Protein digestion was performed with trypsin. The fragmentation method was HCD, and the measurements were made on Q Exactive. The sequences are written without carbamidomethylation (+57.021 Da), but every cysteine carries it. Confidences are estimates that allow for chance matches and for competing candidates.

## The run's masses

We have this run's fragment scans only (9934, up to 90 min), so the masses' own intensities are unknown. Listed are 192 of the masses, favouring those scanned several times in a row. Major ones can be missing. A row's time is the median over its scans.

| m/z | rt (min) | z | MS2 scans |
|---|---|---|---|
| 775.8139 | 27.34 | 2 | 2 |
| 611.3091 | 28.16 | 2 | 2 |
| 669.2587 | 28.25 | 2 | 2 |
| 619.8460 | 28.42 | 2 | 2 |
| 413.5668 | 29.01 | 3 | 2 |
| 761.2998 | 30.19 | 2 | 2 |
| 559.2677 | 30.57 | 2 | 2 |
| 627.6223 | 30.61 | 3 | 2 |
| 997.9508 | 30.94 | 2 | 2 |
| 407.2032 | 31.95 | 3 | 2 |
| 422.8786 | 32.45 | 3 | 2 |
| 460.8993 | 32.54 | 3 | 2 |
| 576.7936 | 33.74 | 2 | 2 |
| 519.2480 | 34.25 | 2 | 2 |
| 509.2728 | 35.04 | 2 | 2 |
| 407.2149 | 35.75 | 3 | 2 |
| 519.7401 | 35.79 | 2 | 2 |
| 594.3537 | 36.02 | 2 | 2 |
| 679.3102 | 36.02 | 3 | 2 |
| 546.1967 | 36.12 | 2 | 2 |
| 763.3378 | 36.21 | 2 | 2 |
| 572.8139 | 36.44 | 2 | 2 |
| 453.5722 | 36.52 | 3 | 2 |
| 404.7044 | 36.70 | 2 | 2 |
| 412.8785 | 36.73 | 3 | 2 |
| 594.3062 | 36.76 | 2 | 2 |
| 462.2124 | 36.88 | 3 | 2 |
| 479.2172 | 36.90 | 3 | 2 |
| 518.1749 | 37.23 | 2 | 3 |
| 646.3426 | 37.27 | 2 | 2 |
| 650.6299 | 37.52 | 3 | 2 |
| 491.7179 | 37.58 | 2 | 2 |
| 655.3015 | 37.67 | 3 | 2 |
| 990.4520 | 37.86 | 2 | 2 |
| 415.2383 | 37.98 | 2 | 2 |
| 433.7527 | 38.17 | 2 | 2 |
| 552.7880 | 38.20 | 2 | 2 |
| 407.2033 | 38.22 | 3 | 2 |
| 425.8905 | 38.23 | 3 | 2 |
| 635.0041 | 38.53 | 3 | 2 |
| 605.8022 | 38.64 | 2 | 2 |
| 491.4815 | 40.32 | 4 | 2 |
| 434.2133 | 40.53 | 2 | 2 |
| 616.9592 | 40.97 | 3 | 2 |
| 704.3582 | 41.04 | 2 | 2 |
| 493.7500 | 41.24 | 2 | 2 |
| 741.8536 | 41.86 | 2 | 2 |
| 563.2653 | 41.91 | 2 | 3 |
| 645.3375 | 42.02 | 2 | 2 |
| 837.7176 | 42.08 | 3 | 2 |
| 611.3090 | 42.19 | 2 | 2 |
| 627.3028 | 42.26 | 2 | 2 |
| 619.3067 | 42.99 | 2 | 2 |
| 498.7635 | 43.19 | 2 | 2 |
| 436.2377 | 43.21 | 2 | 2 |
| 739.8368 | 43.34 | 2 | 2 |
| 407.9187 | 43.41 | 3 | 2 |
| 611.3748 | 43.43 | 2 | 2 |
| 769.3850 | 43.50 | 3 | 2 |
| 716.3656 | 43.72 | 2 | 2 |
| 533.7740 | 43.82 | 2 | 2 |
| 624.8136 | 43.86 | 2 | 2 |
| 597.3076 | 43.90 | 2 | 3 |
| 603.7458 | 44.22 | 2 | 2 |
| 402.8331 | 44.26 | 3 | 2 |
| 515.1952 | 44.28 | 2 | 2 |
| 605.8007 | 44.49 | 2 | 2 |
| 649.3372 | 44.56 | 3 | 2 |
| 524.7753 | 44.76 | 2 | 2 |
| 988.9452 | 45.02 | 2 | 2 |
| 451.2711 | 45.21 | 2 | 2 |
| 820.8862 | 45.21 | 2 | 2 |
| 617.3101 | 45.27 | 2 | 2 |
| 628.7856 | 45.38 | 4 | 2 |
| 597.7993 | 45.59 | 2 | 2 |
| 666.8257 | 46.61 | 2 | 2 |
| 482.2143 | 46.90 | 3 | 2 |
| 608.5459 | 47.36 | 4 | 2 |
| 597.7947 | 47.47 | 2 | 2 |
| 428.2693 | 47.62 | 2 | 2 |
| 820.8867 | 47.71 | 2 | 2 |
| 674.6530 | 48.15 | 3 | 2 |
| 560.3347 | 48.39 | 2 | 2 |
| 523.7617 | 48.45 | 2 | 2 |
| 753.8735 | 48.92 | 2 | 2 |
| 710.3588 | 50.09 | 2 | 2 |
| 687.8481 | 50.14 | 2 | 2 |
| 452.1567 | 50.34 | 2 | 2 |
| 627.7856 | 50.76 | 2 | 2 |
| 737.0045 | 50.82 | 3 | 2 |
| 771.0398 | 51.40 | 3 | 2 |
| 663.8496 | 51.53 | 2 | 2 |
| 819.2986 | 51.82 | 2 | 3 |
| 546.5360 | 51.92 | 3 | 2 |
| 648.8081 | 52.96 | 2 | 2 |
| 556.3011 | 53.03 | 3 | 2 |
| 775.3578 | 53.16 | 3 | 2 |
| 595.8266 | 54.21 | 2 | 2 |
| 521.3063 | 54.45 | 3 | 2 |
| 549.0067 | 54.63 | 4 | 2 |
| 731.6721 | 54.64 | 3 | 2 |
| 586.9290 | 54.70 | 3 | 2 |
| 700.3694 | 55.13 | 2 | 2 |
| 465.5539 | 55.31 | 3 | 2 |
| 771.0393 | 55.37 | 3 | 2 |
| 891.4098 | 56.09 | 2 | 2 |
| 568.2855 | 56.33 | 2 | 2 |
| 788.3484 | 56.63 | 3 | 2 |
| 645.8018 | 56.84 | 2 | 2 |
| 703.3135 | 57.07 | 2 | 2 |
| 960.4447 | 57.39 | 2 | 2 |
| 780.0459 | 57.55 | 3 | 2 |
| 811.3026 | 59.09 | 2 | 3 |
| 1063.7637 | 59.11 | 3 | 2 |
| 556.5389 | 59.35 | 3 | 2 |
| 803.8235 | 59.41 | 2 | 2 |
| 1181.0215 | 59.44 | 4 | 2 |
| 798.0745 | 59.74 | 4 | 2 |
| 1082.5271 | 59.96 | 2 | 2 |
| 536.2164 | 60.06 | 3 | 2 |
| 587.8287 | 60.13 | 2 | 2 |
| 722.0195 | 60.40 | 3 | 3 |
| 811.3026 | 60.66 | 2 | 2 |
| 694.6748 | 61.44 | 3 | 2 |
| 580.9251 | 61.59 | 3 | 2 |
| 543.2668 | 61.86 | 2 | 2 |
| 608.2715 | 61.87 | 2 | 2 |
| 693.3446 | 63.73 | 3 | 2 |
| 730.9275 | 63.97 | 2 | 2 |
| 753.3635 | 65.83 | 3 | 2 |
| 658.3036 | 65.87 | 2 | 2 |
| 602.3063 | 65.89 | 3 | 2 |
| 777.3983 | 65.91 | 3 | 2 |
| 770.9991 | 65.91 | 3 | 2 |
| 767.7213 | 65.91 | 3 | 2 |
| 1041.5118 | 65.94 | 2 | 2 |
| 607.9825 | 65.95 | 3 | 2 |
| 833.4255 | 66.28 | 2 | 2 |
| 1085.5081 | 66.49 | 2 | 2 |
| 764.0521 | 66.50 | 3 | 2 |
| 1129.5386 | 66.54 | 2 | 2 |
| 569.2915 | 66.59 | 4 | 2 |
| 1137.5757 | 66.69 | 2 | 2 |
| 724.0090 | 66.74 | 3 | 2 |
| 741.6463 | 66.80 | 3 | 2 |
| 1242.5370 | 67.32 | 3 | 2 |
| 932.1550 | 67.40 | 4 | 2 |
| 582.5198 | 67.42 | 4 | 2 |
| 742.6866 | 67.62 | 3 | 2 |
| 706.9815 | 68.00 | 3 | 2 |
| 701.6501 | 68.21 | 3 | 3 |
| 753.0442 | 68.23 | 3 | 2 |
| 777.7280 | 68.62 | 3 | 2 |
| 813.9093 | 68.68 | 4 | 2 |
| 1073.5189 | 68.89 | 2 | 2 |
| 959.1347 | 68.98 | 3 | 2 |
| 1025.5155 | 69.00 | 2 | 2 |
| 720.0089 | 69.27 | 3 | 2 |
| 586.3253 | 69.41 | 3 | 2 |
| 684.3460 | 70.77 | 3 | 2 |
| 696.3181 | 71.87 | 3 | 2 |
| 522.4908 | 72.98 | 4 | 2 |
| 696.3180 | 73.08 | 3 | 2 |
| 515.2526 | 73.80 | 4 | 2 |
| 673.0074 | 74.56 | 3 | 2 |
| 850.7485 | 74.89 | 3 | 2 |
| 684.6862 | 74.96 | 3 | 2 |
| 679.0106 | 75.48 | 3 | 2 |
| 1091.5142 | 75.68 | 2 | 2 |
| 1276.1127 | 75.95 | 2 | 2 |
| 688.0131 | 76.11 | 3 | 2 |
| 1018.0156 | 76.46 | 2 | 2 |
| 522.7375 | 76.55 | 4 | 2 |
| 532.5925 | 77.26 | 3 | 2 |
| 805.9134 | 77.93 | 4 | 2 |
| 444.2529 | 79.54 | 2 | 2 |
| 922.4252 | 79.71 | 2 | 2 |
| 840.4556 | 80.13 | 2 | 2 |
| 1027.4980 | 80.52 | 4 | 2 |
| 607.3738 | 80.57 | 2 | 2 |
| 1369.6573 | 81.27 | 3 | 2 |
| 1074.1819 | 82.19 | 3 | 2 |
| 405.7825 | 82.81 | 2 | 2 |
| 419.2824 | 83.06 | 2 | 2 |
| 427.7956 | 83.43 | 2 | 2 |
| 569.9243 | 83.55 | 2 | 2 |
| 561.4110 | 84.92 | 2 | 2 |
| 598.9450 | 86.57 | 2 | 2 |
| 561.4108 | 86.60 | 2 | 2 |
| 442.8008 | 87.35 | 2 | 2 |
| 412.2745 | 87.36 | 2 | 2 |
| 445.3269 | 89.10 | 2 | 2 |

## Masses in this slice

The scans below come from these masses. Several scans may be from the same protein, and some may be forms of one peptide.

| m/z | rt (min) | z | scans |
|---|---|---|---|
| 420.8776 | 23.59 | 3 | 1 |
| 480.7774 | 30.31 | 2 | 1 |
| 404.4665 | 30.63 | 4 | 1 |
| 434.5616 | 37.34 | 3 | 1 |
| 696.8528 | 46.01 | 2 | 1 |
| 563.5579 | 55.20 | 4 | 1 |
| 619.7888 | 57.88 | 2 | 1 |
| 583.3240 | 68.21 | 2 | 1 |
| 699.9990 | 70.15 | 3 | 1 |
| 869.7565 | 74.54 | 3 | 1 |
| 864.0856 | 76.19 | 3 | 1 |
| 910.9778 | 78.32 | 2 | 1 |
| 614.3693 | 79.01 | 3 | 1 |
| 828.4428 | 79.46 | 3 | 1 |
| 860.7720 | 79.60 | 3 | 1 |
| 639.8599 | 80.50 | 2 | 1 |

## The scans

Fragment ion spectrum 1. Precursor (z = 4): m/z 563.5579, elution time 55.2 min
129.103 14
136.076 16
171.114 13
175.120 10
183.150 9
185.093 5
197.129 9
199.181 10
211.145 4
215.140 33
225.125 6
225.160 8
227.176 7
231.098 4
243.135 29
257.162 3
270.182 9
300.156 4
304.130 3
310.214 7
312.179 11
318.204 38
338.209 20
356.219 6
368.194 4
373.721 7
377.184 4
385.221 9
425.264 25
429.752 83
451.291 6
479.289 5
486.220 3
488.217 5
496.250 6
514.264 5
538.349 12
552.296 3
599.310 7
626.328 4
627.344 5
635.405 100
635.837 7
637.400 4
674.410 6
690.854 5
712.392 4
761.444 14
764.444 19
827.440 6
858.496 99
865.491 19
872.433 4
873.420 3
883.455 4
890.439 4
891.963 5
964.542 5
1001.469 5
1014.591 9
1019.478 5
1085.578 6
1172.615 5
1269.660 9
Possible identities:
* ELILEGAKQPSGYTEPILHR (confident)
Assignments: 136.076 -> immonium Y; 175.120 -> y1+; 183.150 -> int(PI-CO); 185.093 -> int(PS); 199.181 -> int(LI-CO); 211.145 -> int(PI); 215.140 -> a2+; 225.125 -> b2-H2O+; 227.176 -> int(LI); 231.098 -> int(TE); 243.135 -> b2+; 257.162 -> int(KQ); 300.156 -> int(LEG); 312.179 -> y2+; 318.204 -> y5++; 338.209 -> b3-H2O+; 356.219 -> b3+; 373.721 -> y6-H2O++; 385.221 -> int(GAKQ); 425.264 -> y3+; 451.291 -> b4-H2O+; 538.349 -> y4+; 626.328 -> y11-H2O++; 635.405 -> y5+; 690.854 -> y12-NH3++; 764.444 -> y6+; 827.440 -> y15++; 865.491 -> y7+; 883.455 -> y16-NH3++; 891.963 -> y16++; 964.542 -> b9-H2O+; 1085.578 -> y9+; 1172.615 -> y10+; 1269.660 -> y11+

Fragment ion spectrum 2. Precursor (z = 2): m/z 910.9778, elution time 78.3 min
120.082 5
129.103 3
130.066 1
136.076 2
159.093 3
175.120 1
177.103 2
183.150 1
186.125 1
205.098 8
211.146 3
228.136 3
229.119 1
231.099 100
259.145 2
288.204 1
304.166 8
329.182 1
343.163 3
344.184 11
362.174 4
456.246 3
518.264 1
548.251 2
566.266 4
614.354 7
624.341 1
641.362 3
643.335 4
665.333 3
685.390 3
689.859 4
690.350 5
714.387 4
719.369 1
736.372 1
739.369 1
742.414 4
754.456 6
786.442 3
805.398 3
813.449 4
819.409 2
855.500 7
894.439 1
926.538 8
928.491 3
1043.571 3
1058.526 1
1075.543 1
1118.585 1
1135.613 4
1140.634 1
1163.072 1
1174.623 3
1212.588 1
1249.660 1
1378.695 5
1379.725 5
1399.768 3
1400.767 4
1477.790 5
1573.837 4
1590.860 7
Possible identities:
* GFVFDVATGKLNEVLPD (confident)
Assignments: 120.082 -> immonium F; 177.103 -> a2+; 183.150 -> int(LP-CO); 186.125 -> int(GK); 205.098 -> b2+; 211.146 -> int(LP); 228.136 -> int(LN); 229.119 -> int(EV); 231.099 -> y2+; 304.166 -> b3+; 329.182 -> int(VATG); 343.163 -> int(NEV); 344.184 -> y3+; 362.174 -> int(VFD); 456.246 -> int(LNEV); 548.251 -> b5-H2O+; 566.266 -> b5+; 665.333 -> b6+; 689.859 -> b13++; 736.372 -> b7+; 819.409 -> b8-H2O+; 894.439 -> b9+; 1118.585 -> b11-NH3+; 1135.613 -> b11+; 1249.660 -> b12+; 1378.695 -> b13+; 1477.790 -> b14+; 1573.837 -> b15-NH3+; 1590.860 -> b15+

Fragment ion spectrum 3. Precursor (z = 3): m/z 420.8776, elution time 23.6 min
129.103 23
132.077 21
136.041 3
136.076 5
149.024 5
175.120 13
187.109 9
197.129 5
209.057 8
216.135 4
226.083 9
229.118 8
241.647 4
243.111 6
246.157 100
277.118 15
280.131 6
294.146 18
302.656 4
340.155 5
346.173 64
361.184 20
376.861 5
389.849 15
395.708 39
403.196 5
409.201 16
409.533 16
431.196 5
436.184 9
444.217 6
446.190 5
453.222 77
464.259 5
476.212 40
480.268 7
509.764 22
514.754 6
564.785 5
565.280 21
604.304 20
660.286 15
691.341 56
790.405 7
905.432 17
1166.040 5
Possible identities:
* NQIDVSKDDAR (confident)
Assignments: 175.120 -> y1+; 187.109 -> int(VS); 216.135 -> int(SK); 226.083 -> b2-NH3+; 229.118 -> int(ID); 243.111 -> b2+; 246.157 -> y2+; 294.146 -> y5-NH3++; 302.656 -> y5++; 346.173 -> y6++; 361.184 -> y3+; 395.708 -> y7++; 444.217 -> y8-H2O++; 446.190 -> int(SKDD); 453.222 -> y8++; 476.212 -> y4+; 509.764 -> y9++; 564.785 -> y10-H2O++; 565.280 -> y10-NH3++; 604.304 -> y5+; 691.341 -> y6+; 790.405 -> y7+; 905.432 -> y8+

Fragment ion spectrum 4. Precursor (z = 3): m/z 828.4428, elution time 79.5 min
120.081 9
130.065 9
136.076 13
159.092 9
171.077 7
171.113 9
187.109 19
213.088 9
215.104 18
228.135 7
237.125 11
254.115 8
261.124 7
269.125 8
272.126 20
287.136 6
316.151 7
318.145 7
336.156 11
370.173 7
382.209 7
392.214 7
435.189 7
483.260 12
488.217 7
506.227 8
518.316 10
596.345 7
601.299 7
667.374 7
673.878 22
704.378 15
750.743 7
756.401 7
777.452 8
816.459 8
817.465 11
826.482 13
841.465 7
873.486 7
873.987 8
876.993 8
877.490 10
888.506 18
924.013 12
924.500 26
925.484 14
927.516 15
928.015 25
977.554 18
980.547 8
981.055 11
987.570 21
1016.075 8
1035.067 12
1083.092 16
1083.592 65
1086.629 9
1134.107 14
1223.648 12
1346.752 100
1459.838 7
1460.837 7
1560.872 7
Possible identities:
* TSTYALTNATLPYVVALADKGWK (confident)
Assignments: 136.076 -> immonium Y; 159.092 -> immonium W; 171.077 -> b2-H2O+; 269.125 -> int(TNA-H2O); 272.126 -> b3-H2O+; 287.136 -> int(TNA); 318.145 -> int(TYA-H2O); 336.156 -> int(TYA); 435.189 -> b4-H2O+; 506.227 -> b5-H2O+; 518.316 -> y4+; 673.878 -> y12++; 704.378 -> y6+; 816.459 -> y15++; 817.465 -> y7+; 873.486 -> y16++; 873.987 -> y16++ M+1; 888.506 -> y8+; 924.013 -> y17++; 980.547 -> y18++; 981.055 -> y18++ M+1; 987.570 -> y9+; 1016.075 -> y19++; 1086.629 -> y10+; 1346.752 -> y12+; 1459.838 -> y13+; 1460.837 -> y13+ M+1; 1560.872 -> y14+

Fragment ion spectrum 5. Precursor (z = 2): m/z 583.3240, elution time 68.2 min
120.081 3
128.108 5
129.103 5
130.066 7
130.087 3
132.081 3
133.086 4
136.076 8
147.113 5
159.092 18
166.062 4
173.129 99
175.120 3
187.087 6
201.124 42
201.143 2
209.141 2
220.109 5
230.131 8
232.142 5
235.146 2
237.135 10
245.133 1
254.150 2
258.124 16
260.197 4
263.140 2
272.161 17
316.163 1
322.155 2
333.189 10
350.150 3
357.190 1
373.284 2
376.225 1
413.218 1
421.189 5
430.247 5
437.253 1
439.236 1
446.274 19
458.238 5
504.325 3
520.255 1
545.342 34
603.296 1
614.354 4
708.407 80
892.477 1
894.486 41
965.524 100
Possible identities:
* VTAWYRLEK (possible)
* VTAWRYLEK (unlikely)
The order of two neighbouring residues is in doubt.
Assignments for the leading candidate: 129.103 -> y1-H2O+; 130.087 -> y1-NH3+; 136.076 -> immonium Y; 147.113 -> y1+; 159.092 -> immonium W; 173.129 -> a2+; 201.124 -> b2+; 230.131 -> int(AW-CO); 254.150 -> b3-H2O+; 258.124 -> int(AW); 272.161 -> b3+; 322.155 -> int(WY-CO); 350.150 -> int(WY); 421.189 -> int(AWY); 430.247 -> a4+; 439.236 -> y6-NH3++; 458.238 -> b4+; 545.342 -> y4+; 603.296 -> b5-H2O+; 708.407 -> y5+; 894.486 -> y6+; 965.524 -> y7+

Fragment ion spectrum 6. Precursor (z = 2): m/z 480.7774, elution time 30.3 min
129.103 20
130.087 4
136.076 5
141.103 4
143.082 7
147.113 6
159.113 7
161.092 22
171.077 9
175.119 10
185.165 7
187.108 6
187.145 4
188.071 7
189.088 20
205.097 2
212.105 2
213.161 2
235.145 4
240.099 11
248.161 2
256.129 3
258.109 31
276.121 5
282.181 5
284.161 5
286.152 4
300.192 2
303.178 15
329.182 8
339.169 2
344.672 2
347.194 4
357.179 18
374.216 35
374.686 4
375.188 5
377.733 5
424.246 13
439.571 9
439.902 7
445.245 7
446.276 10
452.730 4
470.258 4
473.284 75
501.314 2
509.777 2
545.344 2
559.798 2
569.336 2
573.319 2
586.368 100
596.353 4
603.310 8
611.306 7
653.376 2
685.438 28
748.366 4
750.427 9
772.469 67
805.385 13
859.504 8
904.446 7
Possible identities:
* TSSVIVAGAR (confident)
Assignments: 159.113 -> int(SV-CO); 161.092 -> a2+; 171.077 -> b2-H2O+; 175.119 -> y1+; 185.165 -> int(VI-CO); 187.108 -> int(SV); 189.088 -> b2+; 213.161 -> int(VI); 258.109 -> b3-H2O+; 276.121 -> b3+; 282.181 -> int(SVI-H2O); 286.152 -> y3-NH3+; 300.192 -> int(SVI); 303.178 -> y3+; 347.194 -> a4+; 357.179 -> b4-H2O+; 374.216 -> y4+; 375.188 -> b4+; 377.733 -> y8-H2O++; 470.258 -> b5-H2O+; 473.284 -> y5+; 569.336 -> b6-H2O+; 586.368 -> y6+; 685.438 -> y7+; 772.469 -> y8+; 859.504 -> y9+

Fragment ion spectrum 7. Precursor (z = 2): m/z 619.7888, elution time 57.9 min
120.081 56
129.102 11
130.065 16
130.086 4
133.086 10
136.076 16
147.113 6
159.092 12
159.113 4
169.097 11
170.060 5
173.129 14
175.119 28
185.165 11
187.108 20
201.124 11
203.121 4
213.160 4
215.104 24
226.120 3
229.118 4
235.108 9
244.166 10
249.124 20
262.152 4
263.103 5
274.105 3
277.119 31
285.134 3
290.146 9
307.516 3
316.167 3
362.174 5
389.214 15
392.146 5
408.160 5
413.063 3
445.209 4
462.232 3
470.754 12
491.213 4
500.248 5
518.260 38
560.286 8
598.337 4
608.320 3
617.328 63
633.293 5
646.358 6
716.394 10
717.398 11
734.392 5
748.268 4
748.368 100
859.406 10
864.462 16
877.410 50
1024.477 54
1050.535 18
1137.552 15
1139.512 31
Possible identities:
* VDFEMVEVDR (confident)
Assignments: 120.081 -> immonium F; 175.119 -> y1+; 187.108 -> a2+; 201.124 -> int(VE-CO); 215.104 -> b2+; 229.118 -> int(VE); 235.108 -> int(DF-CO); 249.124 -> int(FE-CO); 263.103 -> int(DF); 277.119 -> int(FE); 290.146 -> y2+; 362.174 -> b3+; 389.214 -> y3+; 392.146 -> int(DFE); 408.160 -> int(FEM); 491.213 -> b4+; 500.248 -> y4-H2O+; 518.260 -> y4+; 617.328 -> y5+; 748.368 -> y6+; 859.406 -> y7-H2O+; 877.410 -> y7+; 1024.477 -> y8+; 1139.512 -> y9+

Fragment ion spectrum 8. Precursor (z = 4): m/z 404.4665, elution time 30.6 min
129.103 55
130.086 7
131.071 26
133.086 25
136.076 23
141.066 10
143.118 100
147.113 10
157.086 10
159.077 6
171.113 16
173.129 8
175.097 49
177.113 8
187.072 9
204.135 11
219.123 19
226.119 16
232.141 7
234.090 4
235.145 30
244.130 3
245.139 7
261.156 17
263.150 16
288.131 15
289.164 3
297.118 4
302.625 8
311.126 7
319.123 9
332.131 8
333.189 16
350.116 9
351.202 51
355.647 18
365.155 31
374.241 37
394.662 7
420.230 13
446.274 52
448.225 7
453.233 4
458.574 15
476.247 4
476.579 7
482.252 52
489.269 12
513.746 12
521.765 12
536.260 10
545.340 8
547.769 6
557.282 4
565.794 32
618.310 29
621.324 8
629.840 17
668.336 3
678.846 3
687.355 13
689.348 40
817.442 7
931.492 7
Possible identities:
* GIADKAQNKAEDLGGK (confident)
Assignments: 129.103 -> y1-H2O+; 130.086 -> y1-NH3+; 143.118 -> a2+; 147.113 -> y1+; 159.077 -> int(AD-CO); 171.113 -> b2+; 187.072 -> int(AD); 204.135 -> y2+; 244.130 -> y3-NH3+; 245.139 -> y5++; 261.156 -> y3+; 333.189 -> b10+++; 374.241 -> y4+; 420.230 -> y12+++; 458.574 -> y13+++; 482.252 -> y14+++; 489.269 -> y5+; 521.765 -> y10-NH3++; 557.282 -> y11-NH3++; 565.794 -> y11++; 618.310 -> y6+; 621.324 -> y12-NH3++; 629.840 -> y12++; 678.846 -> y13-NH3++; 687.355 -> y13++; 689.348 -> y7+; 817.442 -> y8+; 931.492 -> y9+

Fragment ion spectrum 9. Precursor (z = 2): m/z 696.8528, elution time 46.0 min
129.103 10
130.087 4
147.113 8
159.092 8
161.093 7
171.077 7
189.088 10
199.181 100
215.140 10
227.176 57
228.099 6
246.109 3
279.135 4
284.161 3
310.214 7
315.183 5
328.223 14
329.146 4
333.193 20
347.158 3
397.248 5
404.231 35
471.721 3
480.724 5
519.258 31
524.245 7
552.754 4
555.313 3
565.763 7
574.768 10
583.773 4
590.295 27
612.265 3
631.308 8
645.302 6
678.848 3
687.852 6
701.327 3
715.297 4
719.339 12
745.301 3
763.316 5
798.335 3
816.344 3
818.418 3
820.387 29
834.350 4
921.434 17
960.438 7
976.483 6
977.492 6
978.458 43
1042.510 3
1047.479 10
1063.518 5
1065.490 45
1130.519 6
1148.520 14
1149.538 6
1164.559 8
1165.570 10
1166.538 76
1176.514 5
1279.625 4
Possible identities:
* LLTSGGTSEDAVSR (likely)
* LLTSGTGSEDAVSR (unlikely)
The order of two neighbouring residues is in doubt.
Assignments for the leading candidate: 161.093 -> int(TS-CO); 171.077 -> int(TS-H2O); 189.088 -> int(TS); 199.181 -> a2+; 215.140 -> int(LT); 227.176 -> b2+; 228.099 -> int(TSG-H2O); 246.109 -> int(TSG); 310.214 -> b3-H2O+; 328.223 -> b3+; 397.248 -> b4-H2O+; 480.724 -> y10-H2O++; 524.245 -> y11-H2O++; 574.768 -> y12-H2O++; 583.773 -> y12++; 631.308 -> y13-H2O++; 687.852 -> precursor-H2O++; 921.434 -> y9+; 960.438 -> y10-H2O+; 978.458 -> y10+; 1047.479 -> y11-H2O+; 1065.490 -> y11+; 1148.520 -> y12-H2O+; 1166.538 -> y12+; 1279.625 -> y13+

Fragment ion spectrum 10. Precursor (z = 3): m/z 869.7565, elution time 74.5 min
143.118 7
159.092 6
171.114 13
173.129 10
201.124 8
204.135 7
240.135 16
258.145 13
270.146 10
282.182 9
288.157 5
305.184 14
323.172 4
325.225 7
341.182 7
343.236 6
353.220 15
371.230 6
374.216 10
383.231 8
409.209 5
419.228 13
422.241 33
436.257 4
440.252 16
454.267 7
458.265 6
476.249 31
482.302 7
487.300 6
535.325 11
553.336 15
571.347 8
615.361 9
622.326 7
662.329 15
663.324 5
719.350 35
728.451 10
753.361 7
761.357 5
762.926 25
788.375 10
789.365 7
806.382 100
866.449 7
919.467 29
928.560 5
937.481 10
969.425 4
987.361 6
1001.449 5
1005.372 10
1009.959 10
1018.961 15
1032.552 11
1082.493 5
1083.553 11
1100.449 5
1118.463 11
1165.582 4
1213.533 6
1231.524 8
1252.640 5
Possible identities:
* IMM[Oxidation]HQPSAGIGGSASDIAIMAEQFK with an M+1 precursor (possible)
* IM[Oxidation]MHQPSAGIGGSASDIAIMAEQFK with an M+1 precursor (unlikely)
Positional isomers that this scan does not fully resolve.
Assignments for the leading candidate: 422.241 -> y3+; 622.326 -> y5+; 662.329 -> y12++; 753.361 -> y6+; 866.449 -> y7+; 919.467 -> y8-H2O+; 937.481 -> y8+; 969.425 -> b9+; 1032.552 -> y9-H2O+; 1082.493 -> b10+; 1165.582 -> y10+; 1252.640 -> y11+

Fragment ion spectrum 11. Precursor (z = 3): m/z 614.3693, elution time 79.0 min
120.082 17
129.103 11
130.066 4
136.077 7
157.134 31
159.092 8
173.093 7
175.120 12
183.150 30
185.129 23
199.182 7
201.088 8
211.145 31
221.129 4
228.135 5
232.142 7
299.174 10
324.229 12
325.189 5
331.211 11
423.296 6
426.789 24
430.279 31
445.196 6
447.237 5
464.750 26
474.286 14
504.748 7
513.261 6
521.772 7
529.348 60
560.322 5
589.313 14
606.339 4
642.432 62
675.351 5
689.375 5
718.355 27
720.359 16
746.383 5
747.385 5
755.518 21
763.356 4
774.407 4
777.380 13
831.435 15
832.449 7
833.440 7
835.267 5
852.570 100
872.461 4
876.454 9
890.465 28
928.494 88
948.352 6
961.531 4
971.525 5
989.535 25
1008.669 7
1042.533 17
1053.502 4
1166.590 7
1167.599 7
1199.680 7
Possible identities:
* FKDSELIGVPLIVVVGR (confident)
Assignments: 120.082 -> immonium F; 175.120 -> y1+; 183.150 -> int(PL-CO); 211.145 -> int(PL); 232.142 -> y2+; 324.229 -> int(PLI); 331.211 -> y3+; 423.296 -> int(VPLI); 426.789 -> y8++; 430.279 -> y4+; 445.196 -> int(DSEL); 529.348 -> y5+; 642.432 -> y6+; 720.359 -> b6+; 755.518 -> y7+; 833.440 -> b7+; 852.570 -> y8+; 872.461 -> b8-H2O+; 890.465 -> b8+; 971.525 -> b9-H2O+; 989.535 -> b9+; 1008.669 -> y10+; 1199.680 -> b11+
Looks chimeric with: ALNPLEDWLR, charge 2, m/z 613.83; its peaks: 185.129 -> b2+; 299.174 -> b3+; 474.286 -> y3+; 589.313 -> y4+; 718.355 -> y5+; 831.435 -> y6+; 928.494 -> y7+; 1042.533 -> y8+

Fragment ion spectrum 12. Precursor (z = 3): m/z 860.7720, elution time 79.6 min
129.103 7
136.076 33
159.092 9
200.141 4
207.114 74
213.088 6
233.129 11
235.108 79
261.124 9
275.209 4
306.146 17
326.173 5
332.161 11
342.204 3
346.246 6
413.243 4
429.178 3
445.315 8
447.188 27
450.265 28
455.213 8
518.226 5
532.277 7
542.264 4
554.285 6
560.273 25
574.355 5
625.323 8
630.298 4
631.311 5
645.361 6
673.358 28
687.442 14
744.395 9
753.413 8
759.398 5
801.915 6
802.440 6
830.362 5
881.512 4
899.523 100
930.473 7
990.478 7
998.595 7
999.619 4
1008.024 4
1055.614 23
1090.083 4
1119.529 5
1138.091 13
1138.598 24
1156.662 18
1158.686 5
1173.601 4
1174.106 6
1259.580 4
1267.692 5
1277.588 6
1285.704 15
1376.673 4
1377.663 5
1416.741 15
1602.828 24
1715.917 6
Possible identities:
* AYAPYADLIWMETGVPDLEVAKK (confident)
Assignments: 129.103 -> y1-H2O+; 136.076 -> immonium Y; 159.092 -> immonium W; 200.141 -> int(AK); 207.114 -> a2+; 213.088 -> int(PD); 233.129 -> int(PY-CO); 235.108 -> b2+; 261.124 -> int(PY); 275.209 -> y2+; 306.146 -> b3+; 326.173 -> int(PDL); 332.161 -> int(YAP); 342.204 -> int(DLI); 346.246 -> y3+; 413.243 -> int(ADLI); 445.315 -> y4+; 447.188 -> int(PYAD); 450.265 -> y8++; 455.213 -> int(PDLE); 554.285 -> int(PDLEV); 560.273 -> int(PYADL); 574.355 -> y5+; 625.323 -> int(PDLEVA); 673.358 -> int(PYADLI); 687.442 -> y6+; 801.915 -> y14++; 881.512 -> y8-H2O+; 899.523 -> y8+; 998.595 -> y9+; 1008.024 -> y18++; 1055.614 -> y10+; 1138.091 -> y20++; 1138.598 -> y20++ M+1; 1156.662 -> y11+; 1173.601 -> y21++; 1174.106 -> y21++ M+1; 1267.692 -> y12-H2O+; 1285.704 -> y12+; 1416.741 -> y13+; 1602.828 -> y14+; 1715.917 -> y15+

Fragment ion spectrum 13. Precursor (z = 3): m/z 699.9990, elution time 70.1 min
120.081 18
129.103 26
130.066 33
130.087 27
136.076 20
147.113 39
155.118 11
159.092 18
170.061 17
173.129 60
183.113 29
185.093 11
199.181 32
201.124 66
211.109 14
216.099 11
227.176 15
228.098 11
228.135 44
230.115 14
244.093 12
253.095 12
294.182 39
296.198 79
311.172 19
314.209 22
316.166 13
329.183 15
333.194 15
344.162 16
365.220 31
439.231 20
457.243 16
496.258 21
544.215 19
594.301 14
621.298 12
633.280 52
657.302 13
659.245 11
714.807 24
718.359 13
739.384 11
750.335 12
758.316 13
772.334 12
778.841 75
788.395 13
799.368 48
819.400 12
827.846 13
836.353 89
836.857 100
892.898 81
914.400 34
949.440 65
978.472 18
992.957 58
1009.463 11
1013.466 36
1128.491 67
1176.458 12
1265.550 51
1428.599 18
Possible identities:
* LSLLDGAYHDVDSSEMAFK (confident)
Assignments: 120.081 -> immonium F; 129.103 -> y1-H2O+; 130.087 -> y1-NH3+; 136.076 -> immonium Y; 147.113 -> y1+; 173.129 -> a2+; 183.113 -> y3++; 199.181 -> int(LL-CO); 201.124 -> b2+; 227.176 -> int(LL); 244.093 -> int(DGA); 253.095 -> int(HD); 294.182 -> y2+; 296.198 -> b3-H2O+; 314.209 -> b3+; 365.220 -> y3+; 496.258 -> y4+; 633.280 -> y11++; 714.807 -> y12++; 750.335 -> y13++; 778.841 -> y14++; 799.368 -> y7+; 827.846 -> y15-NH3++; 836.353 -> y15++; 836.857 -> y15++ M+1; 892.898 -> y16++; 914.400 -> y8+; 949.440 -> y17++; 992.957 -> y18++; 1013.466 -> y9+; 1128.491 -> y10+; 1265.550 -> y11+

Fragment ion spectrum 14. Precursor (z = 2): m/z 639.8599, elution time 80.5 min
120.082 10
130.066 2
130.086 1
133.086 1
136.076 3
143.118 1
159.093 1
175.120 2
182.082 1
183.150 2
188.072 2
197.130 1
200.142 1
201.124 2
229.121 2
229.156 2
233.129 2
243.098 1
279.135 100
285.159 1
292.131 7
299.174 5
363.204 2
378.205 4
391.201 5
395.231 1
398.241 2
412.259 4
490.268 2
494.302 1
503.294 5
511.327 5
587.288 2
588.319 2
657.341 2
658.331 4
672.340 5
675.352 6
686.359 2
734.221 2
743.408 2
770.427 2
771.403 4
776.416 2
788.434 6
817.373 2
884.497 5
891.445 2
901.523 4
Possible identities:
* SGFVVNALLVPY (confident)
Assignments: 120.082 -> immonium F; 136.076 -> immonium Y; 182.082 -> y1+; 197.130 -> int(VP); 279.135 -> y2+; 285.159 -> int(VNA); 292.131 -> b3+; 299.174 -> int(NAL); 363.204 -> a4+; 378.205 -> y3+; 391.201 -> b4+; 398.241 -> int(VNAL); 412.259 -> int(NALL); 490.268 -> b5+; 587.288 -> b6-NH3+; 657.341 -> b7-H2O+; 658.331 -> b7-NH3+; 675.352 -> b7+; 770.427 -> b8-H2O+; 771.403 -> b8-NH3+; 788.434 -> b8+; 884.497 -> b9-NH3+; 901.523 -> b9+

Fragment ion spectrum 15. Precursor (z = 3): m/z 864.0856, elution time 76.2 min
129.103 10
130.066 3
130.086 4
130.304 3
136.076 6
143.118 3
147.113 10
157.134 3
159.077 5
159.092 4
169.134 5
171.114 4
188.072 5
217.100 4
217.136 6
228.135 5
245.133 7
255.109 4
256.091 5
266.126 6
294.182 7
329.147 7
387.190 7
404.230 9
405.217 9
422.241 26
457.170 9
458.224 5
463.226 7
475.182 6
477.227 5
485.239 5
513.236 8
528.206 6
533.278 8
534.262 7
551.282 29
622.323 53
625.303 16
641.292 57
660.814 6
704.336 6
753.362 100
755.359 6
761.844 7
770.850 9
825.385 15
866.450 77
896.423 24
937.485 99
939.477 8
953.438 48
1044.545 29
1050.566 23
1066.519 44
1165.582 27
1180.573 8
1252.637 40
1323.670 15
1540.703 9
Possible identities:
* IMMHQPSAGIGGSASDIAIMAEQFK (confident)
Assignments: 129.103 -> y1-H2O+; 130.086 -> y1-NH3+; 143.118 -> int(GI-CO); 147.113 -> y1+; 159.077 -> int(SA); 171.114 -> int(GI); 217.136 -> a2+; 228.135 -> int(GIG); 245.133 -> b2+; 266.126 -> int(HQ); 294.182 -> y2+; 329.147 -> int(AEQ); 387.190 -> int(ASDI); 404.230 -> y3-H2O+; 405.217 -> y3-NH3+; 422.241 -> y3+; 477.227 -> b9++; 485.239 -> a4+; 513.236 -> b4+; 528.206 -> int(MMHQ); 533.278 -> y4-H2O+; 534.262 -> y4-NH3+; 551.282 -> y4+; 622.323 -> y5+; 625.303 -> b13-H2O++; 641.292 -> b5+; 660.814 -> b14-H2O++; 704.336 -> b15-H2O++; 753.362 -> y6+; 761.844 -> b16-H2O++; 770.850 -> b16++; 825.385 -> b7+; 866.450 -> y7+; 896.423 -> b8+; 937.485 -> y8+; 953.438 -> b9+; 1050.566 -> y9+; 1066.519 -> b10+; 1165.582 -> y10+; 1180.573 -> b12+; 1252.637 -> y11+; 1323.670 -> y12+; 1540.703 -> b16+

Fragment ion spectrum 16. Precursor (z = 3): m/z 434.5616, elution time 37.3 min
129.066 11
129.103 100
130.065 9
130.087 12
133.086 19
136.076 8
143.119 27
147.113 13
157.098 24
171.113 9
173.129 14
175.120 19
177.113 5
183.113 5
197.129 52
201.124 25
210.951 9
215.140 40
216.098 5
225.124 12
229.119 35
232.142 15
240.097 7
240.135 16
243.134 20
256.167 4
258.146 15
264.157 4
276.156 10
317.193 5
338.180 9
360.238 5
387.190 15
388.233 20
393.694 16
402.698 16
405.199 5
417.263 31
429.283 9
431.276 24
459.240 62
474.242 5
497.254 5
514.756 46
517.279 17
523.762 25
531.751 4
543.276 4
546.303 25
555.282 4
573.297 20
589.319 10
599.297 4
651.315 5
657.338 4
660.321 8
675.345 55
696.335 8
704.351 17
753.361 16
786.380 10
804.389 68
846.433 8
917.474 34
Possible identities:
* GVVEIEEDAKGR (confident)
Assignments: 129.103 -> a2+; 157.098 -> b2+; 175.120 -> y1+; 201.124 -> int(VE-CO); 215.140 -> int(EI-CO); 225.124 -> int(EI-H2O); 229.119 -> int(VE); 232.142 -> y2+; 243.134 -> int(EI); 256.167 -> b3+; 338.180 -> y6++; 360.238 -> y3+; 393.694 -> y7-H2O++; 402.698 -> y7++; 431.276 -> y4+; 459.240 -> y8++; 514.756 -> y9-H2O++; 523.762 -> y9++; 546.303 -> y5+; 555.282 -> b11-H2O++; 573.297 -> y10++; 657.338 -> y6-H2O+; 675.345 -> y6+; 786.380 -> y7-H2O+; 804.389 -> y7+; 917.474 -> y8+

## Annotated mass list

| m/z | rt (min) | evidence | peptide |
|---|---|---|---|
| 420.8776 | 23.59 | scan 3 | NQIDVSKDDAR |
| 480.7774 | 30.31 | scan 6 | TSSVIVAGAR |
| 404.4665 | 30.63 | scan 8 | GIADKAQNKAEDLGGK |
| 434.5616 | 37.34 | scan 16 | GVVEIEEDAKGR |
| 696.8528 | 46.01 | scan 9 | LLTSGGTSEDAVSR (uncertain) |
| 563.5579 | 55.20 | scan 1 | ELILEGAKQPSGYTEPILHR |
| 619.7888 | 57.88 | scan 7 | VDFEMVEVDR |
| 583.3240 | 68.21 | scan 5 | VTAWYRLEK (only a guess) |
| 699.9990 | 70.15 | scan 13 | LSLLDGAYHDVDSSEMAFK |
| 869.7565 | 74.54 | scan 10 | IMM[Oxidation]HQPSAGIGGSASDIAIMAEQFK with an M+1 precursor (only a guess) |
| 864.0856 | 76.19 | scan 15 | IMMHQPSAGIGGSASDIAIMAEQFK |
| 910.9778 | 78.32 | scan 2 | GFVFDVATGKLNEVLPD |
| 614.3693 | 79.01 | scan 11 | FKDSELIGVPLIVVVGR |
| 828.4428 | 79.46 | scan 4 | TSTYALTNATLPYVVALADKGWK |
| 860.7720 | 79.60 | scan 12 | AYAPYADLIWMETGVPDLEVAKK |
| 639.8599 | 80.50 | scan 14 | SGFVVNALLVPY |